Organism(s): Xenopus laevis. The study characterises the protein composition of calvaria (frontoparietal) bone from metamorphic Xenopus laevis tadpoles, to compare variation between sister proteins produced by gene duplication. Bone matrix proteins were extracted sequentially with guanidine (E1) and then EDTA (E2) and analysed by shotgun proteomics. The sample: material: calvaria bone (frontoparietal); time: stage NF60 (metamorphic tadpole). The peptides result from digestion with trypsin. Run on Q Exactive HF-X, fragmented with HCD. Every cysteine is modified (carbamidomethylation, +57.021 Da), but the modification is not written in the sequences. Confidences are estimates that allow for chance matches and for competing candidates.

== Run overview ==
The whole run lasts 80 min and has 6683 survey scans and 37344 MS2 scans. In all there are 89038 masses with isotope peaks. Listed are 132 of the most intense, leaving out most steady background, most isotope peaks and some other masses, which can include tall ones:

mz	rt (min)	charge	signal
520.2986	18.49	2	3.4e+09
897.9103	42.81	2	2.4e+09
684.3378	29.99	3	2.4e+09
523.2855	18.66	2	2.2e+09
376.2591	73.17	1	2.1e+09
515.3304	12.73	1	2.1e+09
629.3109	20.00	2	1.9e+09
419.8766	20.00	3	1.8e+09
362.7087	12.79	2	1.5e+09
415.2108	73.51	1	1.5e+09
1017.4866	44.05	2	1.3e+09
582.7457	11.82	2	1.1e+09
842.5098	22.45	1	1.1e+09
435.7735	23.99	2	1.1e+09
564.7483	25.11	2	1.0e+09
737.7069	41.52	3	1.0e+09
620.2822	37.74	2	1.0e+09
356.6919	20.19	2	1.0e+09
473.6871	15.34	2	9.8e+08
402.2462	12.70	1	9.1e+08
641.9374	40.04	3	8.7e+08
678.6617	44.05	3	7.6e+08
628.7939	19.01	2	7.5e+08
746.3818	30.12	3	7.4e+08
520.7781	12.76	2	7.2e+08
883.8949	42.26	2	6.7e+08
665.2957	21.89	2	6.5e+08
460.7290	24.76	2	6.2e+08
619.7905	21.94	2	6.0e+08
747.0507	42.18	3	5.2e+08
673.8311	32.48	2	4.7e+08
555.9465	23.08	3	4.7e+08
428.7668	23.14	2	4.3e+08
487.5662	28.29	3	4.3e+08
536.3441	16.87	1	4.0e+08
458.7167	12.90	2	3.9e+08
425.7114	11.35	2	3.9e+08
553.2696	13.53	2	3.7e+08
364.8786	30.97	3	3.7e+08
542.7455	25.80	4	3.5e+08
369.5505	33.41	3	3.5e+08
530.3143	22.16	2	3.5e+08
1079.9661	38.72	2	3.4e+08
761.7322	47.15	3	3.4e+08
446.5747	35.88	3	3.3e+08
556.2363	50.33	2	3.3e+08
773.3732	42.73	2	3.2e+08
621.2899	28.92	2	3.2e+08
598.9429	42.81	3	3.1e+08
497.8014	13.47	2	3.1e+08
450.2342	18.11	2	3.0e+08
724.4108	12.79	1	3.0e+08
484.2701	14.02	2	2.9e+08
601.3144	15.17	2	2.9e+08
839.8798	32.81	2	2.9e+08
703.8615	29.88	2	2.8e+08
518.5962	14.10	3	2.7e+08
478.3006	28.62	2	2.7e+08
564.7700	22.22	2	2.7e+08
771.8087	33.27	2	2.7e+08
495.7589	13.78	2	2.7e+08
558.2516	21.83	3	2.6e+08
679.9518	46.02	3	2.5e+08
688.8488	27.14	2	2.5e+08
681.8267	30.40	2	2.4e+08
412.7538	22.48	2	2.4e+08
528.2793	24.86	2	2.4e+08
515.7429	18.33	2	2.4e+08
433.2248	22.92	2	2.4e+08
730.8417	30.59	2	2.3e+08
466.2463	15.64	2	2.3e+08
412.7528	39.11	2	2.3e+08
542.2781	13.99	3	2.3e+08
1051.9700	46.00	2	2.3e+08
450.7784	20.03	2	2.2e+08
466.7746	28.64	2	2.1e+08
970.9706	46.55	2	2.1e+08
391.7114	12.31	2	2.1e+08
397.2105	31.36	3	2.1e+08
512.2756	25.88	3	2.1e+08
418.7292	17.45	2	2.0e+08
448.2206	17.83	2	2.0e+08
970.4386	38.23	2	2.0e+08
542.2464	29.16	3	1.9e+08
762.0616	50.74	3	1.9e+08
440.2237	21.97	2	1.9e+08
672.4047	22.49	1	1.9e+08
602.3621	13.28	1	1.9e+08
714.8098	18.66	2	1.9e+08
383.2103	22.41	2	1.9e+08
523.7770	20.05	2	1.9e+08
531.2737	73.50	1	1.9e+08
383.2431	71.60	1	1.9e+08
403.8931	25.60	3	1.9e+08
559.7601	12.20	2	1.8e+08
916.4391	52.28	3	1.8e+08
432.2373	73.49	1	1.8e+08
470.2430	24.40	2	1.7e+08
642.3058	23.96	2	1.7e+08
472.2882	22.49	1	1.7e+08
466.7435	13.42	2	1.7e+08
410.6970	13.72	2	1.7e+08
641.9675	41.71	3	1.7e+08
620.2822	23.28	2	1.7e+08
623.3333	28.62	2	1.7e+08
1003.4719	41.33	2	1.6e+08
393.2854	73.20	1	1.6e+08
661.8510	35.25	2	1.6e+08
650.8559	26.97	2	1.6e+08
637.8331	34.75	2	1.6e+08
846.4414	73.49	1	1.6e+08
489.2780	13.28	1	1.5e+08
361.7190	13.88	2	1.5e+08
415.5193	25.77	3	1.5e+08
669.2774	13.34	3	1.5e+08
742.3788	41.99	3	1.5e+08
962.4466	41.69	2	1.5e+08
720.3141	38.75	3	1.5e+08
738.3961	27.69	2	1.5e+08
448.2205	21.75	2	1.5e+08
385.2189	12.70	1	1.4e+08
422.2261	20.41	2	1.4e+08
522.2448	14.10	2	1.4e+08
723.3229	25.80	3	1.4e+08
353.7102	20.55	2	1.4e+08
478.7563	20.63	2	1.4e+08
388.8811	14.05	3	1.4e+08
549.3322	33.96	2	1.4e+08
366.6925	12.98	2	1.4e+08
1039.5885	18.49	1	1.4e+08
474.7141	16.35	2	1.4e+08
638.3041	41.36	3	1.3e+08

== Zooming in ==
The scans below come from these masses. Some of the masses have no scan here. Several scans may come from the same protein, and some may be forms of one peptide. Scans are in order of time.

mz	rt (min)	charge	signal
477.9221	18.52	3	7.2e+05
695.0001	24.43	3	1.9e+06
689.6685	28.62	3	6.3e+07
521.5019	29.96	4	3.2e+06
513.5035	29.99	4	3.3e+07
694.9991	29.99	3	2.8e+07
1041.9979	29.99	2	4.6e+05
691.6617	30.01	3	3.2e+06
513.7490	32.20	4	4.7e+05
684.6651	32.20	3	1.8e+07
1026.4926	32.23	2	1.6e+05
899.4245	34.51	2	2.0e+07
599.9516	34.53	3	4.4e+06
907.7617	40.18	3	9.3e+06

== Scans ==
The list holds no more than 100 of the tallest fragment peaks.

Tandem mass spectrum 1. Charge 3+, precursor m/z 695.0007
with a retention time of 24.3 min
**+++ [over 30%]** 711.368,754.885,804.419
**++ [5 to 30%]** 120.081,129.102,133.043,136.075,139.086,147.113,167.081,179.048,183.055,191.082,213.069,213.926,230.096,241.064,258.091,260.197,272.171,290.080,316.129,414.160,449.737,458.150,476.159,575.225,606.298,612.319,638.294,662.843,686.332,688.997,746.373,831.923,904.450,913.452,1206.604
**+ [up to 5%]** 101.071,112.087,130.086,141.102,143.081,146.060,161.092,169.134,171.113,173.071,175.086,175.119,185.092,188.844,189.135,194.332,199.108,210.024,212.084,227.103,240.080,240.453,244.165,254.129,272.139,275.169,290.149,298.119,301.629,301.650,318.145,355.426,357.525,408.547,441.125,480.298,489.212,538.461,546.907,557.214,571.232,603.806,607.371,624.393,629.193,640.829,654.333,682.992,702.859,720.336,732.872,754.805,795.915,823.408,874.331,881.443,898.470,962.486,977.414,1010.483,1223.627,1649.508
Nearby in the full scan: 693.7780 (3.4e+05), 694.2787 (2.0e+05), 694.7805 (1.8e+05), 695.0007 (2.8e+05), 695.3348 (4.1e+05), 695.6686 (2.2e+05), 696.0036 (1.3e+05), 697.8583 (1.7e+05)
Best match: CPW[Dioxidation]VSPTPVENCPVRPR, 90%
Fragment matches:
imm R-NH3	112.087
a1	133.043
internal SP-H2O	167.081
internal PT-CO	171.113
y1	175.119
internal SP	185.092
internal PT	199.108
a2	230.096
b2-H2O	240.080
b2	258.091
y2	272.171
internal W[Dioxidation]V-CO	290.149
internal PW[Dioxidation]	316.129
internal W[Dioxidation]V	318.145
y7 2+	449.737
b3-H2O	458.150
b3	476.159
b4-H2O	557.214
b4	575.225
y10-NH3 2+	603.806
y5-NH3	607.371
y10 2+	612.319
y5	624.393
y11-NH3 2+	654.333
y11 2+	662.843
prec-H2O 3+	688.997
y12-NH3 2+	702.859
y12 2+	711.368
y13-NH3 2+	746.373
y13 2+	754.885
y14 2+	804.419
y7-NH3	881.443
y7	898.470
y15-H2O 2+	904.450
y15 2+	913.452
y8-NH3	1010.483
y10-NH3	1206.604
y10	1223.627

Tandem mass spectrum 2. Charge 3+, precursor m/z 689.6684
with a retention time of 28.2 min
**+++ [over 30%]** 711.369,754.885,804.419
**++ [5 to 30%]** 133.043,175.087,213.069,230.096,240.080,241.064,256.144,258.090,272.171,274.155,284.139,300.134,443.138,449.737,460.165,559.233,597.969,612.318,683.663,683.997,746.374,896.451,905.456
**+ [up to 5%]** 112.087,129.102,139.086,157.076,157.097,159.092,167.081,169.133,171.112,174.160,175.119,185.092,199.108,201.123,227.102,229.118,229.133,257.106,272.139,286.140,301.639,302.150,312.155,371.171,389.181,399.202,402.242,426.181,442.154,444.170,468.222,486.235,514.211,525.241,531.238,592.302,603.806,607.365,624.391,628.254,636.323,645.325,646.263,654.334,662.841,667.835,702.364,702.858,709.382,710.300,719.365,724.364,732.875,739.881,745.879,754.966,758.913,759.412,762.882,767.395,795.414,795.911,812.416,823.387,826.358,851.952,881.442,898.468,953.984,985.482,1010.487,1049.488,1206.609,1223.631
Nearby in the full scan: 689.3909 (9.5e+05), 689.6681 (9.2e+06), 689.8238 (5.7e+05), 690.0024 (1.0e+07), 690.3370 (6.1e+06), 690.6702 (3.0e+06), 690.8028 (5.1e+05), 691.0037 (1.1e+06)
Against scan 1, the neutral mass is about 16.00 Da lighter. The peaks in common include that scan's y7, y7 2+, y10, y10 2+, y11 2+, y12 2+, y13 2+ and y14 2+. Shifted by that mass, divided by the ion's charge: that scan's b3 to 460.165, b4 to 559.233, y15 2+ to 905.456.
Best match: CPW[Oxidation]VSPTPVENCPVRPR, 75%; else another sequence or form, 25%
Fragment matches:
imm R-NH3	112.087
a1	133.043
internal SP-CO	157.097
imm W	159.092
internal SP-H2O	167.081
internal PT-CO	171.112
y1	175.119
internal SP	185.092
internal PT	199.108
internal VE-CO	201.123
internal VE	229.118
a2	230.096
b2-H2O	240.080
b2	258.090
internal PW[Oxidation]-CO	272.139
y2	272.171
internal W[Oxidation]V-CO	274.155
internal SPT	286.140
internal PW[Oxidation]	300.134
internal W[Oxidation]V	302.150
internal W[Oxidation]VS-H2O	371.171
internal W[Oxidation]VS	389.181
internal PW[Oxidation]V	399.202
b3-H2O	442.154
y7 2+	449.737
b3	460.165
internal PW[Oxidation]VS	486.235
a4	531.238
b4	559.233
y10-NH3 2+	603.806
y5-NH3	607.365
y10 2+	612.318
y5	624.391
b5-H2O	628.254
y16 3+	636.323
b5	646.263
y11-NH3 2+	654.334
y11 2+	662.841
prec-H2O 3+	683.663
prec-NH3 3+	683.997
y12-H2O 2+	702.364
y12-NH3 2+	702.858
y12 2+	711.369
y13-H2O 2+	745.879
y13-NH3 2+	746.374
y13 2+	754.885
y6-NH3	767.395
y14-H2O 2+	795.414
y14-NH3 2+	795.911
y14 2+	804.419
b7-H2O	826.358
y7-NH3	881.442
y15-H2O 2+	896.451
y7	898.468
y15 2+	905.456
y16 2+	953.984
y8-NH3	1010.487
y10-NH3	1206.609
y10	1223.631

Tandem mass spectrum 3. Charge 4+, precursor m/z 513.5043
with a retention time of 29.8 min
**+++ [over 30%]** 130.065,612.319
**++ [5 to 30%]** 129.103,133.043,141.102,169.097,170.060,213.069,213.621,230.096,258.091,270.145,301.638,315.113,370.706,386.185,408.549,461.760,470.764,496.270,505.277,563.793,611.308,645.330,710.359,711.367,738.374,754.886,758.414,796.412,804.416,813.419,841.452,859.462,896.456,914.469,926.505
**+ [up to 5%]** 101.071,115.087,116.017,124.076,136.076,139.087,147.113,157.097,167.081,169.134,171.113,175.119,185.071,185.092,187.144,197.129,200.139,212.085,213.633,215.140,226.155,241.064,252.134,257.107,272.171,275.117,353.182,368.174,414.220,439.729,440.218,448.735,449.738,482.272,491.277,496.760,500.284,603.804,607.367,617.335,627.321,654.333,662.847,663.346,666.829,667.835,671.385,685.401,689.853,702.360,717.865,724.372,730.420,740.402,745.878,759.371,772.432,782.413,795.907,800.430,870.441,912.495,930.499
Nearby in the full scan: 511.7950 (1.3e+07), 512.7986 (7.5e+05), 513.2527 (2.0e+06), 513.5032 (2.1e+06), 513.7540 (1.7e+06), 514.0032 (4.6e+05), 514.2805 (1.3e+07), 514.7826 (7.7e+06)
Compared with scan 1, the neutral mass is about 31.99 Da lighter. Recurring here: that scan's y1, y2, y7 2+, y10 2+, y11 2+, y12 2+, y13 2+ and y14 2+.
Best match: CPWVSPTPVENCPVRPR, 99%
Fragment matches:
a1	133.043
y1	175.119
a2	230.096
b2	258.091
y2	272.171
y10 3+	408.549
y7 2+	449.738
y9 2+	563.793
y10-NH3 2+	603.804
y5-NH3	607.367
y10 2+	612.319
y11-NH3 2+	654.333
y11 2+	662.847
y11 2+ 13C	663.346
y12-H2O 2+	702.360
y12 2+	711.367
y13-H2O 2+	745.878
y13 2+	754.886
y14-NH3 2+	795.907
y14-NH3 2+ 13C	796.412
y14 2+	804.416

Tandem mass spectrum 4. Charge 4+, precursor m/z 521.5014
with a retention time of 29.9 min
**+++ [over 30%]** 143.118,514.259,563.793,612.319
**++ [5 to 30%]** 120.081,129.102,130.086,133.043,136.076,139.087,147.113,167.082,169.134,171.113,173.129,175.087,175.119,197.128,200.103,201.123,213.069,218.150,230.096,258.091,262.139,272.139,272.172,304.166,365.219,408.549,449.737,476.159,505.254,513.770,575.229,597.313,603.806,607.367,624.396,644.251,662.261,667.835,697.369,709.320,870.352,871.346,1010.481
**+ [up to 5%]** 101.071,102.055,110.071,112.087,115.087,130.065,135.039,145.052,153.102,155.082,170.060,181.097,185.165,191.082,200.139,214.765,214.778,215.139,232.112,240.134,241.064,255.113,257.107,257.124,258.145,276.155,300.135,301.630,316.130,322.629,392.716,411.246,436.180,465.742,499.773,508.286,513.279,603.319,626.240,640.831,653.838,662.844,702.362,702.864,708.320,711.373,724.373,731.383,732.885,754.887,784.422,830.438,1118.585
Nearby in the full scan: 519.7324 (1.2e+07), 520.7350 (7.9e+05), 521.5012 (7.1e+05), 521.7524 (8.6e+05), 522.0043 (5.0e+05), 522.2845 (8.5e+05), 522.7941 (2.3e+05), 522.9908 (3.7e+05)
The same neutral mass as scan 1, at another charge, but 6 min later. The peaks in common include scan 1's y1, y2, y5, y7 2+, y10 2+, y11 2+, y12 2+ and y13 2+.
Best match: CPW[Dioxidation]VSPTPVENCPVRPR, 90%
Fragment matches:
imm E	102.055
imm R-NH3	112.087
a1	133.043
internal PV-CO	169.134
y1	175.119
internal PV	197.128
a2	230.096
b2	258.091
y2	272.172
internal PW[Dioxidation]	316.130
y6 2+	392.716
y10 3+	408.549
y3-NH3	411.246
y7 2+	449.737
b3	476.159
y8-H2O 2+	505.254
y8 2+	514.259
y9 2+	563.793
b4	575.229
y10-H2O 2+	603.319
y10-NH3 2+	603.806
y5-NH3	607.367
y10 2+	612.319
y5	624.396
b5-H2O	644.251
y11-H2O 2+	653.838
b5	662.261
y11 2+	662.844
y12-H2O 2+	702.362
y12-H2O 2+ 13C	702.864
y12 2+	711.373
y13 2+	754.887
y6	784.422
y8-NH3	1010.481

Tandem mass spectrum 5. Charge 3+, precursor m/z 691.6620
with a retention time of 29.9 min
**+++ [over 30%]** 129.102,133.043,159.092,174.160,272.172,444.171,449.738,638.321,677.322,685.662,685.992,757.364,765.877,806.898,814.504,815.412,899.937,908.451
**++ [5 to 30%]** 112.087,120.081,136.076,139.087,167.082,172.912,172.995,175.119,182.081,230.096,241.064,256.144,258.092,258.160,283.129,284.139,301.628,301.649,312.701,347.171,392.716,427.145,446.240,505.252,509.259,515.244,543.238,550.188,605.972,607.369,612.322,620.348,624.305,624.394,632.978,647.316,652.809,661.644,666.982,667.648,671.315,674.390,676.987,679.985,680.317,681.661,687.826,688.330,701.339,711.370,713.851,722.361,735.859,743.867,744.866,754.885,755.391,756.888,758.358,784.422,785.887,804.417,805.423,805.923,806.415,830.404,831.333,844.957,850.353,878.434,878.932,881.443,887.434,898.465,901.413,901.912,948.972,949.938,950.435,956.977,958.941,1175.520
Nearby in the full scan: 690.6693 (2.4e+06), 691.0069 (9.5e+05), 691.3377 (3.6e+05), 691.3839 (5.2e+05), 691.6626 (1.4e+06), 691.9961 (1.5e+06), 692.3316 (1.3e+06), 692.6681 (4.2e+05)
Best match: unknown

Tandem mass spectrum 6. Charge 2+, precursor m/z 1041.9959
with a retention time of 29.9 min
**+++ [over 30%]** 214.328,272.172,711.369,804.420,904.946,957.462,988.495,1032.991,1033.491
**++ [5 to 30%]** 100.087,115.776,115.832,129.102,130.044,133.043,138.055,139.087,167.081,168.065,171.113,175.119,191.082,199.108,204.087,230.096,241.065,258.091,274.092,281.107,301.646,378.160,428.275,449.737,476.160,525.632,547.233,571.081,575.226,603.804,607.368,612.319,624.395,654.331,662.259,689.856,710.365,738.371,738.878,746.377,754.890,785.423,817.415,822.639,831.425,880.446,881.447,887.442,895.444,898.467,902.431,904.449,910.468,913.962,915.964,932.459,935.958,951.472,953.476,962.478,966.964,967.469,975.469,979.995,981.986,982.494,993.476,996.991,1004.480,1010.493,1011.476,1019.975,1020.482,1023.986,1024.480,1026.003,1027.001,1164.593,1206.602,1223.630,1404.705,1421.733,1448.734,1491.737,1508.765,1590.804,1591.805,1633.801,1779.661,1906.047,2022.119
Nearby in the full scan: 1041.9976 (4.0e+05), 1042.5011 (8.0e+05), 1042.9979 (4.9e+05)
Same neutral mass as scan 4, at another charge and at about the same time. Recurring here: that scan's b4, b5, y1, y2, y5, y10 2+, y12 2+ and y13 2+.
Best match: CPW[Dioxidation]VSPTPVENCPVRPR, 90%
Fragment matches:
a1	133.043
internal PT-CO	171.113
y1	175.119
internal PT	199.108
a2	230.096
b2	258.091
y2	272.172
y3	428.275
b3	476.160
a4	547.233
b4	575.226
y10-NH3 2+	603.804
y5-NH3	607.368
y10 2+	612.319
y5	624.395
y11-NH3 2+	654.331
b5	662.259
y12 2+	711.369
y13-NH3 2+	746.377
y13 2+	754.890
y14 2+	804.420
y7-NH3	881.447
y7	898.467
y15-H2O 2+	904.449
y15-NH3 2+	904.946
y16-NH3 2+	953.476
y8-NH3	1010.493
prec-H2O 2+	1032.991
prec-NH3 2+	1033.491
y10-NH3	1206.602
y10	1223.630
y12-NH3	1404.705
y12	1421.733
y13-NH3	1491.737
y13	1508.765
y14-NH3	1590.804
y14-NH3 13C	1591.805

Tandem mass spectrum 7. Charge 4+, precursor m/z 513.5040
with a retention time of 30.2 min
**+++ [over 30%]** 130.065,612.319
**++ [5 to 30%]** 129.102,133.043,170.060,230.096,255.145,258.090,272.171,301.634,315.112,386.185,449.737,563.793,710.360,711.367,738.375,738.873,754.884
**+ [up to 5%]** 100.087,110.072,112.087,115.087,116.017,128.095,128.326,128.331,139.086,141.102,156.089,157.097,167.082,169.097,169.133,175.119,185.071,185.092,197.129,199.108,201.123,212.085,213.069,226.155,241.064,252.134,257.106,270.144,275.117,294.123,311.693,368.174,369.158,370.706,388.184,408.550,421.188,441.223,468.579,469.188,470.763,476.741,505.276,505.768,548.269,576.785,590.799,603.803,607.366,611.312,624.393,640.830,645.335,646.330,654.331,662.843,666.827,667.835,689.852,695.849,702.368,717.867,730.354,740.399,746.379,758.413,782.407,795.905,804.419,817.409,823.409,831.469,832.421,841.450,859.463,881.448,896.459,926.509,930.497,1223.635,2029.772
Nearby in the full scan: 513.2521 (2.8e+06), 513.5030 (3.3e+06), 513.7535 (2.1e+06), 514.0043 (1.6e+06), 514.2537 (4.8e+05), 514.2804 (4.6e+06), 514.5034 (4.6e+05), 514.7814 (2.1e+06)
Same precursor as scan 3 and at about the same time. The peaks in common include scan 3's y7 2+, y9 2+, y10 2+, y10 3+, y11 2+, y12 2+, y13 2+ and y14 2+.
Best match: CPWVSPTPVENCPVRPR, 99%
Fragment matches:
imm R-NH3	112.087
a1	133.043
y1	175.119
a2	230.096
y2-NH3	255.145
b2	258.090
y2	272.171
y10 3+	408.550
y7-NH3 2+	441.223
y7 2+	449.737
y9 2+	563.793
y10-NH3 2+	603.803
y5-NH3	607.366
y10 2+	612.319
y5	624.393
y11-NH3 2+	654.331
y11 2+	662.843
y12-H2O 2+	702.368
y12 2+	711.367
y13-NH3 2+	746.379
y13 2+	754.884
y14-NH3 2+	795.905
y14 2+	804.419
y7-NH3	881.448
y10	1223.635

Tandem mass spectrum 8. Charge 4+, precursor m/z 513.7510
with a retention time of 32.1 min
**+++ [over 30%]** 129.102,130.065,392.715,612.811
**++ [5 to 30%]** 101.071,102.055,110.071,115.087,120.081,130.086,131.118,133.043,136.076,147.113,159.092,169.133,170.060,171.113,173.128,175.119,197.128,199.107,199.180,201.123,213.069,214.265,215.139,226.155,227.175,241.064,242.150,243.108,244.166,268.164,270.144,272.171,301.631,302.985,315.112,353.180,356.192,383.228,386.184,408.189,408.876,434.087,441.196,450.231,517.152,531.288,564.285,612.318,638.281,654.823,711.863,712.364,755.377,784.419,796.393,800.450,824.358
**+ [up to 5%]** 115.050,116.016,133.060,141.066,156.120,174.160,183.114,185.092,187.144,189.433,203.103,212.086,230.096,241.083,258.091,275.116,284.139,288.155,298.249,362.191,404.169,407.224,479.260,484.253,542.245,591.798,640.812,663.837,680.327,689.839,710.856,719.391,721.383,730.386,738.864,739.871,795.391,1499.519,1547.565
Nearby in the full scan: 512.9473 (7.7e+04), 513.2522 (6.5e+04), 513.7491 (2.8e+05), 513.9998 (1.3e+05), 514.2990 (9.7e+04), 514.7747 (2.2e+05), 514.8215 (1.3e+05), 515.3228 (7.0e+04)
Against scan 3, the neutral mass is about 0.99 Da heavier. The peaks in common include scan 3's b2, y1 and y2. Shifted by that mass, divided by the ion's charge: that scan's y7 2+ to 450.231, y9 2+ to 564.285, y10 2+ to 612.811, y10 3+ to 408.876, y12 2+ to 711.863.
Best match: CPWVSPTPVEN[Deamidated]CPVRPR, 99%
Fragment matches:
imm E	102.055
a1	133.043
imm W	159.092
y1	175.119
a2	230.096
b2	258.091
y2	272.171
y6 2+	392.715
y10 3+	408.876
internal PVEN[Deamidated]	441.196
y7 2+	450.231
y9 2+	564.285
y10 2+	612.811
y11-NH3 2+	654.823
y12 2+	711.863
y12 2+ 13C	712.364
y13 2+	755.377
y6	784.419
y14-NH3 2+	796.393

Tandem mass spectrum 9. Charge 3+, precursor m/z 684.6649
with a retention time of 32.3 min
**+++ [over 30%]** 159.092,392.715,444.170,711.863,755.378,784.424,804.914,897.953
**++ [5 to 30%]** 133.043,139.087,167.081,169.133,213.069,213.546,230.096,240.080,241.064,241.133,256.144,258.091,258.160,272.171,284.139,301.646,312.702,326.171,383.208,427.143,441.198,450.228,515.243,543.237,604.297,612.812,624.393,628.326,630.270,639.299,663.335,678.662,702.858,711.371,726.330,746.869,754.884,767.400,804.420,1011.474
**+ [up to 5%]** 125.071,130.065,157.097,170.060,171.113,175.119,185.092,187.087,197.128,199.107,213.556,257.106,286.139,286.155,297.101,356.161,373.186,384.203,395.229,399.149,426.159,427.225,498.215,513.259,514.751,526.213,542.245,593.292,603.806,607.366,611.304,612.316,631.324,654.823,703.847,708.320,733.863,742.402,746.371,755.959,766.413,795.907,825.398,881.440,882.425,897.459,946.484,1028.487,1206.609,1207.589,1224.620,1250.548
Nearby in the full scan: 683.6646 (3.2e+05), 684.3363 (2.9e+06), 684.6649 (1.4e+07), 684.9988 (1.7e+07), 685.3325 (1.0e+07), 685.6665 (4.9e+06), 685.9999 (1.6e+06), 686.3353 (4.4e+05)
Same neutral mass as scan 8, at another charge and at about the same time. Shared peaks include scan 8's y1, y2, y6, y6 2+, y7 2+, y10 2+, y12 2+ and y13 2+.
Best match: CPWVSPTPVEN[Deamidated]CPVRPR, 99%
Fragment matches:
a1	133.043
internal SP-CO	157.097
imm W	159.092
internal SP-H2O	167.081
internal PV-CO	169.133
internal PT-CO	171.113
y1	175.119
internal SP	185.092
internal PV	197.128
internal PT	199.107
a2	230.096
b2-H2O	240.080
internal PW-CO	256.144
b2	258.091
internal WV-CO	258.160
y2	272.171
internal PW	284.139
internal SPT	286.139
internal WV	286.155
y5 2+	312.702
internal PVE	326.171
internal WVS	373.186
internal PWV	383.208
y6-NH3 2+	384.203
y6 2+	392.715
internal PTPV	395.229
b3-H2O	426.159
internal PVEN[Deamidated]	441.198
b3	444.170
y7 2+	450.228
internal CPVR	513.259
y8 2+	514.751
a4	515.243
b4	543.237
y10-H2O 2+	603.806
y10-NH3 2+	604.297
y5-NH3	607.366
y10 2+	612.812
y5	624.393
b5	630.270
y16 3+	631.324
internal PTPVEN[Deamidated]	639.299
y11-NH3 2+	654.823
y11 2+	663.335
prec-H2O 3+	678.662
y12-H2O 2+	702.858
y12 2+	711.863
y13-H2O 2+	746.371
y13-NH3 2+	746.869
y13 2+	755.378
y6-NH3	767.400
y6	784.424
y14-H2O 2+	795.907
y14 2+	804.914
y7-NH3	882.425
y15 2+	897.953
y16 2+	946.484
y8-NH3	1011.474
y8	1028.487
y10-H2O	1206.609
y10-NH3	1207.589
y10	1224.620
b11-H2O	1250.548

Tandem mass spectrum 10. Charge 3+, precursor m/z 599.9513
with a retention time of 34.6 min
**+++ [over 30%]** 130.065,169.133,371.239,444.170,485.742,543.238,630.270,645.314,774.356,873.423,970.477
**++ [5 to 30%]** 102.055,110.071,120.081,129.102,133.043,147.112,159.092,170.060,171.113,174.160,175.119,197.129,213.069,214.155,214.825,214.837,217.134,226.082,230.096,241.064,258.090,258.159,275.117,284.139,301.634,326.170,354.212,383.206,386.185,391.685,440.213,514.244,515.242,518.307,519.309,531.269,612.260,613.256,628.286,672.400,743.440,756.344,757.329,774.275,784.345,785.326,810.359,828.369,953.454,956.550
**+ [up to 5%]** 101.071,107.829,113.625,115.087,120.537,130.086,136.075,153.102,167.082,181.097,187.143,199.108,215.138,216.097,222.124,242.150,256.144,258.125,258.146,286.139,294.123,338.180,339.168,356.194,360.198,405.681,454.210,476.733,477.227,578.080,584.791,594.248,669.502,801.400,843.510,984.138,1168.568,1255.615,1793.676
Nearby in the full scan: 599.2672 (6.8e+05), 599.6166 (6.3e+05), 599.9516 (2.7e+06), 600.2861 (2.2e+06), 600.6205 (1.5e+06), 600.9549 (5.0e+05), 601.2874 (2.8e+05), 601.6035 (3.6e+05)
Against scan 7, the neutral mass is about 253.15 Da lighter. The peaks in common include scan 7's b2 and y1. Moved by the same mass, divided by the ion's charge: scan 7's y5 to 371.239 (y3 here), y10 to 970.477 (y8 here), y10 2+ to 485.742 (y8 2+ here), y12 2+ to 584.791 (y10 2+ here).
Best match: CPWVSPTPVENCPVR, 99%
Fragment matches:
imm E	102.055
a1	133.043
imm W	159.092
internal PV-CO	169.133
internal PT-CO	171.113
y1	175.119
internal PT-H2O	181.097
internal PV	197.129
internal PT	199.108
a2	230.096
internal PW-CO	256.144
b2	258.090
internal PW	284.139
internal SPT	286.139
internal PVE	326.170
y3-NH3	354.212
y3	371.239
internal PWV	383.206
internal PVEN	440.213
b3	444.170
y8-H2O 2+	476.733
y8-NH3 2+	477.227
y8 2+	485.742
y4-NH3	514.244
a4	515.242
y4	531.269
b4	543.238
y10 2+	584.791
b5-H2O	612.260
y5-NH3	628.286
b5	630.270
y5	645.314
y6-H2O	756.344
y6-NH3	757.329
y6	774.356
b7-H2O	810.359
b7	828.369
y7	873.423
y8-NH3	953.454
y8	970.477
y10	1168.568
y11	1255.615

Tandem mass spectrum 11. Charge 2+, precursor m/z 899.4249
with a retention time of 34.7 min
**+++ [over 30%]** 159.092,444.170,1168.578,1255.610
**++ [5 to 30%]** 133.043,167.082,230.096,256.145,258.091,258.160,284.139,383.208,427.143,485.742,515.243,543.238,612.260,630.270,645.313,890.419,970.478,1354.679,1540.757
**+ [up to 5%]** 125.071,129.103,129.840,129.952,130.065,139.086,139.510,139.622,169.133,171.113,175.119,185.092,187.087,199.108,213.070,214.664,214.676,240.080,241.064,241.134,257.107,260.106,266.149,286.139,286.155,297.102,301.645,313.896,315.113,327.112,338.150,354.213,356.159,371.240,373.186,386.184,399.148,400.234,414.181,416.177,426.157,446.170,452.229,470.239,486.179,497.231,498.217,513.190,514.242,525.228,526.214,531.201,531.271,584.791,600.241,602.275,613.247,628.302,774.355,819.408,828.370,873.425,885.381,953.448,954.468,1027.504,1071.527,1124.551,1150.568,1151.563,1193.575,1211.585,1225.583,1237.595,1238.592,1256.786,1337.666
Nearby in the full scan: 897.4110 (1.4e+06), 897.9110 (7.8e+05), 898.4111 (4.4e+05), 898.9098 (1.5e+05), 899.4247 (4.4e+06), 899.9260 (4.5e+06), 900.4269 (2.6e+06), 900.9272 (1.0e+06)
The same neutral mass as scan 10, in a different charge state and at about the same time. Recurring here: scan 10's y5, y6, y7, y8, y8 2+, y10, y10 2+ and y11.
Best match: CPWVSPTPVENCPVR, 99%
Fragment matches:
a1	133.043
imm W	159.092
internal SP-H2O	167.082
internal PT-CO	171.113
y1	175.119
internal SP	185.092
internal PT	199.108
a2	230.096
b2-H2O	240.080
internal PW-CO	256.145
b2	258.091
internal WV-CO	258.160
internal PW	284.139
internal SPT	286.139
internal WV	286.155
y3-NH3	354.213
y3	371.240
internal WVS	373.186
internal PWV	383.208
a3	416.177
b3-H2O	426.157
b3	444.170
internal PWVS	470.239
y8 2+	485.742
y4-NH3	514.242
a4	515.243
b4-H2O	525.228
y4	531.271
b4	543.238
y10 2+	584.791
internal PVENC	600.241
a5	602.275
b5-H2O	612.260
b5	630.270
y5	645.313
y6	774.355
y14 2+	819.408
b7	828.370
y7	873.425
prec-H2O 2+	890.419
y8-NH3	953.448
y8	970.478
y9	1071.527
y10-H2O	1150.568
y10	1168.578
y11-H2O	1237.595
y11-NH3	1238.592
y11	1255.610
y12	1354.679
y13	1540.757

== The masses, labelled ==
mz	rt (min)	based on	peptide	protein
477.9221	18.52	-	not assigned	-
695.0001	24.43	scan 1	CPW[Dioxidation]VSPTPVENCPVRPR	Cystatin fetuin-A-type domain-containing protein (A0A974CTW0)
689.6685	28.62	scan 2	CPW[Oxidation]VSPTPVENCPVRPR (uncertain)	Cystatin fetuin-A-type domain-containing protein (A0A974CTW0), if the peptide is right
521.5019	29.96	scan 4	CPW[Dioxidation]VSPTPVENCPVRPR	Cystatin fetuin-A-type domain-containing protein (A0A974CTW0)
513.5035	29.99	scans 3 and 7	CPWVSPTPVENCPVRPR	Cystatin fetuin-A-type domain-containing protein (A0A974CTW0)
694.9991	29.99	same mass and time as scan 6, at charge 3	CPW[Dioxidation]VSPTPVENCPVRPR	Cystatin fetuin-A-type domain-containing protein (A0A974CTW0)
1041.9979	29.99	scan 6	CPW[Dioxidation]VSPTPVENCPVRPR	Cystatin fetuin-A-type domain-containing protein (A0A974CTW0)
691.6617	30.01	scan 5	not assigned	-
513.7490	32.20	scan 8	CPWVSPTPVEN[Deamidated]CPVRPR	Cystatin fetuin-A-type domain-containing protein (A0A974CTW0)
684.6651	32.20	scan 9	CPWVSPTPVEN[Deamidated]CPVRPR	Cystatin fetuin-A-type domain-containing protein (A0A974CTW0)
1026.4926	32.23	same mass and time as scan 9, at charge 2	CPWVSPTPVEN[Deamidated]CPVRPR	Cystatin fetuin-A-type domain-containing protein (A0A974CTW0)
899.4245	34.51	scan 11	CPWVSPTPVENCPVR	Cystatin fetuin-A-type domain-containing protein (A0A974CTW0)
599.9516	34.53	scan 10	CPWVSPTPVENCPVR	Cystatin fetuin-A-type domain-containing protein (A0A974CTW0)
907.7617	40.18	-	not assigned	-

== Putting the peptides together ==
- Scans 1, 3, 4, 6, 7, 8, 9, 10 and 11: 2 peptides of Cystatin fetuin-A-type domain-containing protein (XELAEV_18029649mg, A0A974CTW0). These scans cover residues 105-121 of its 355 residues. Scan 2 may belong here too.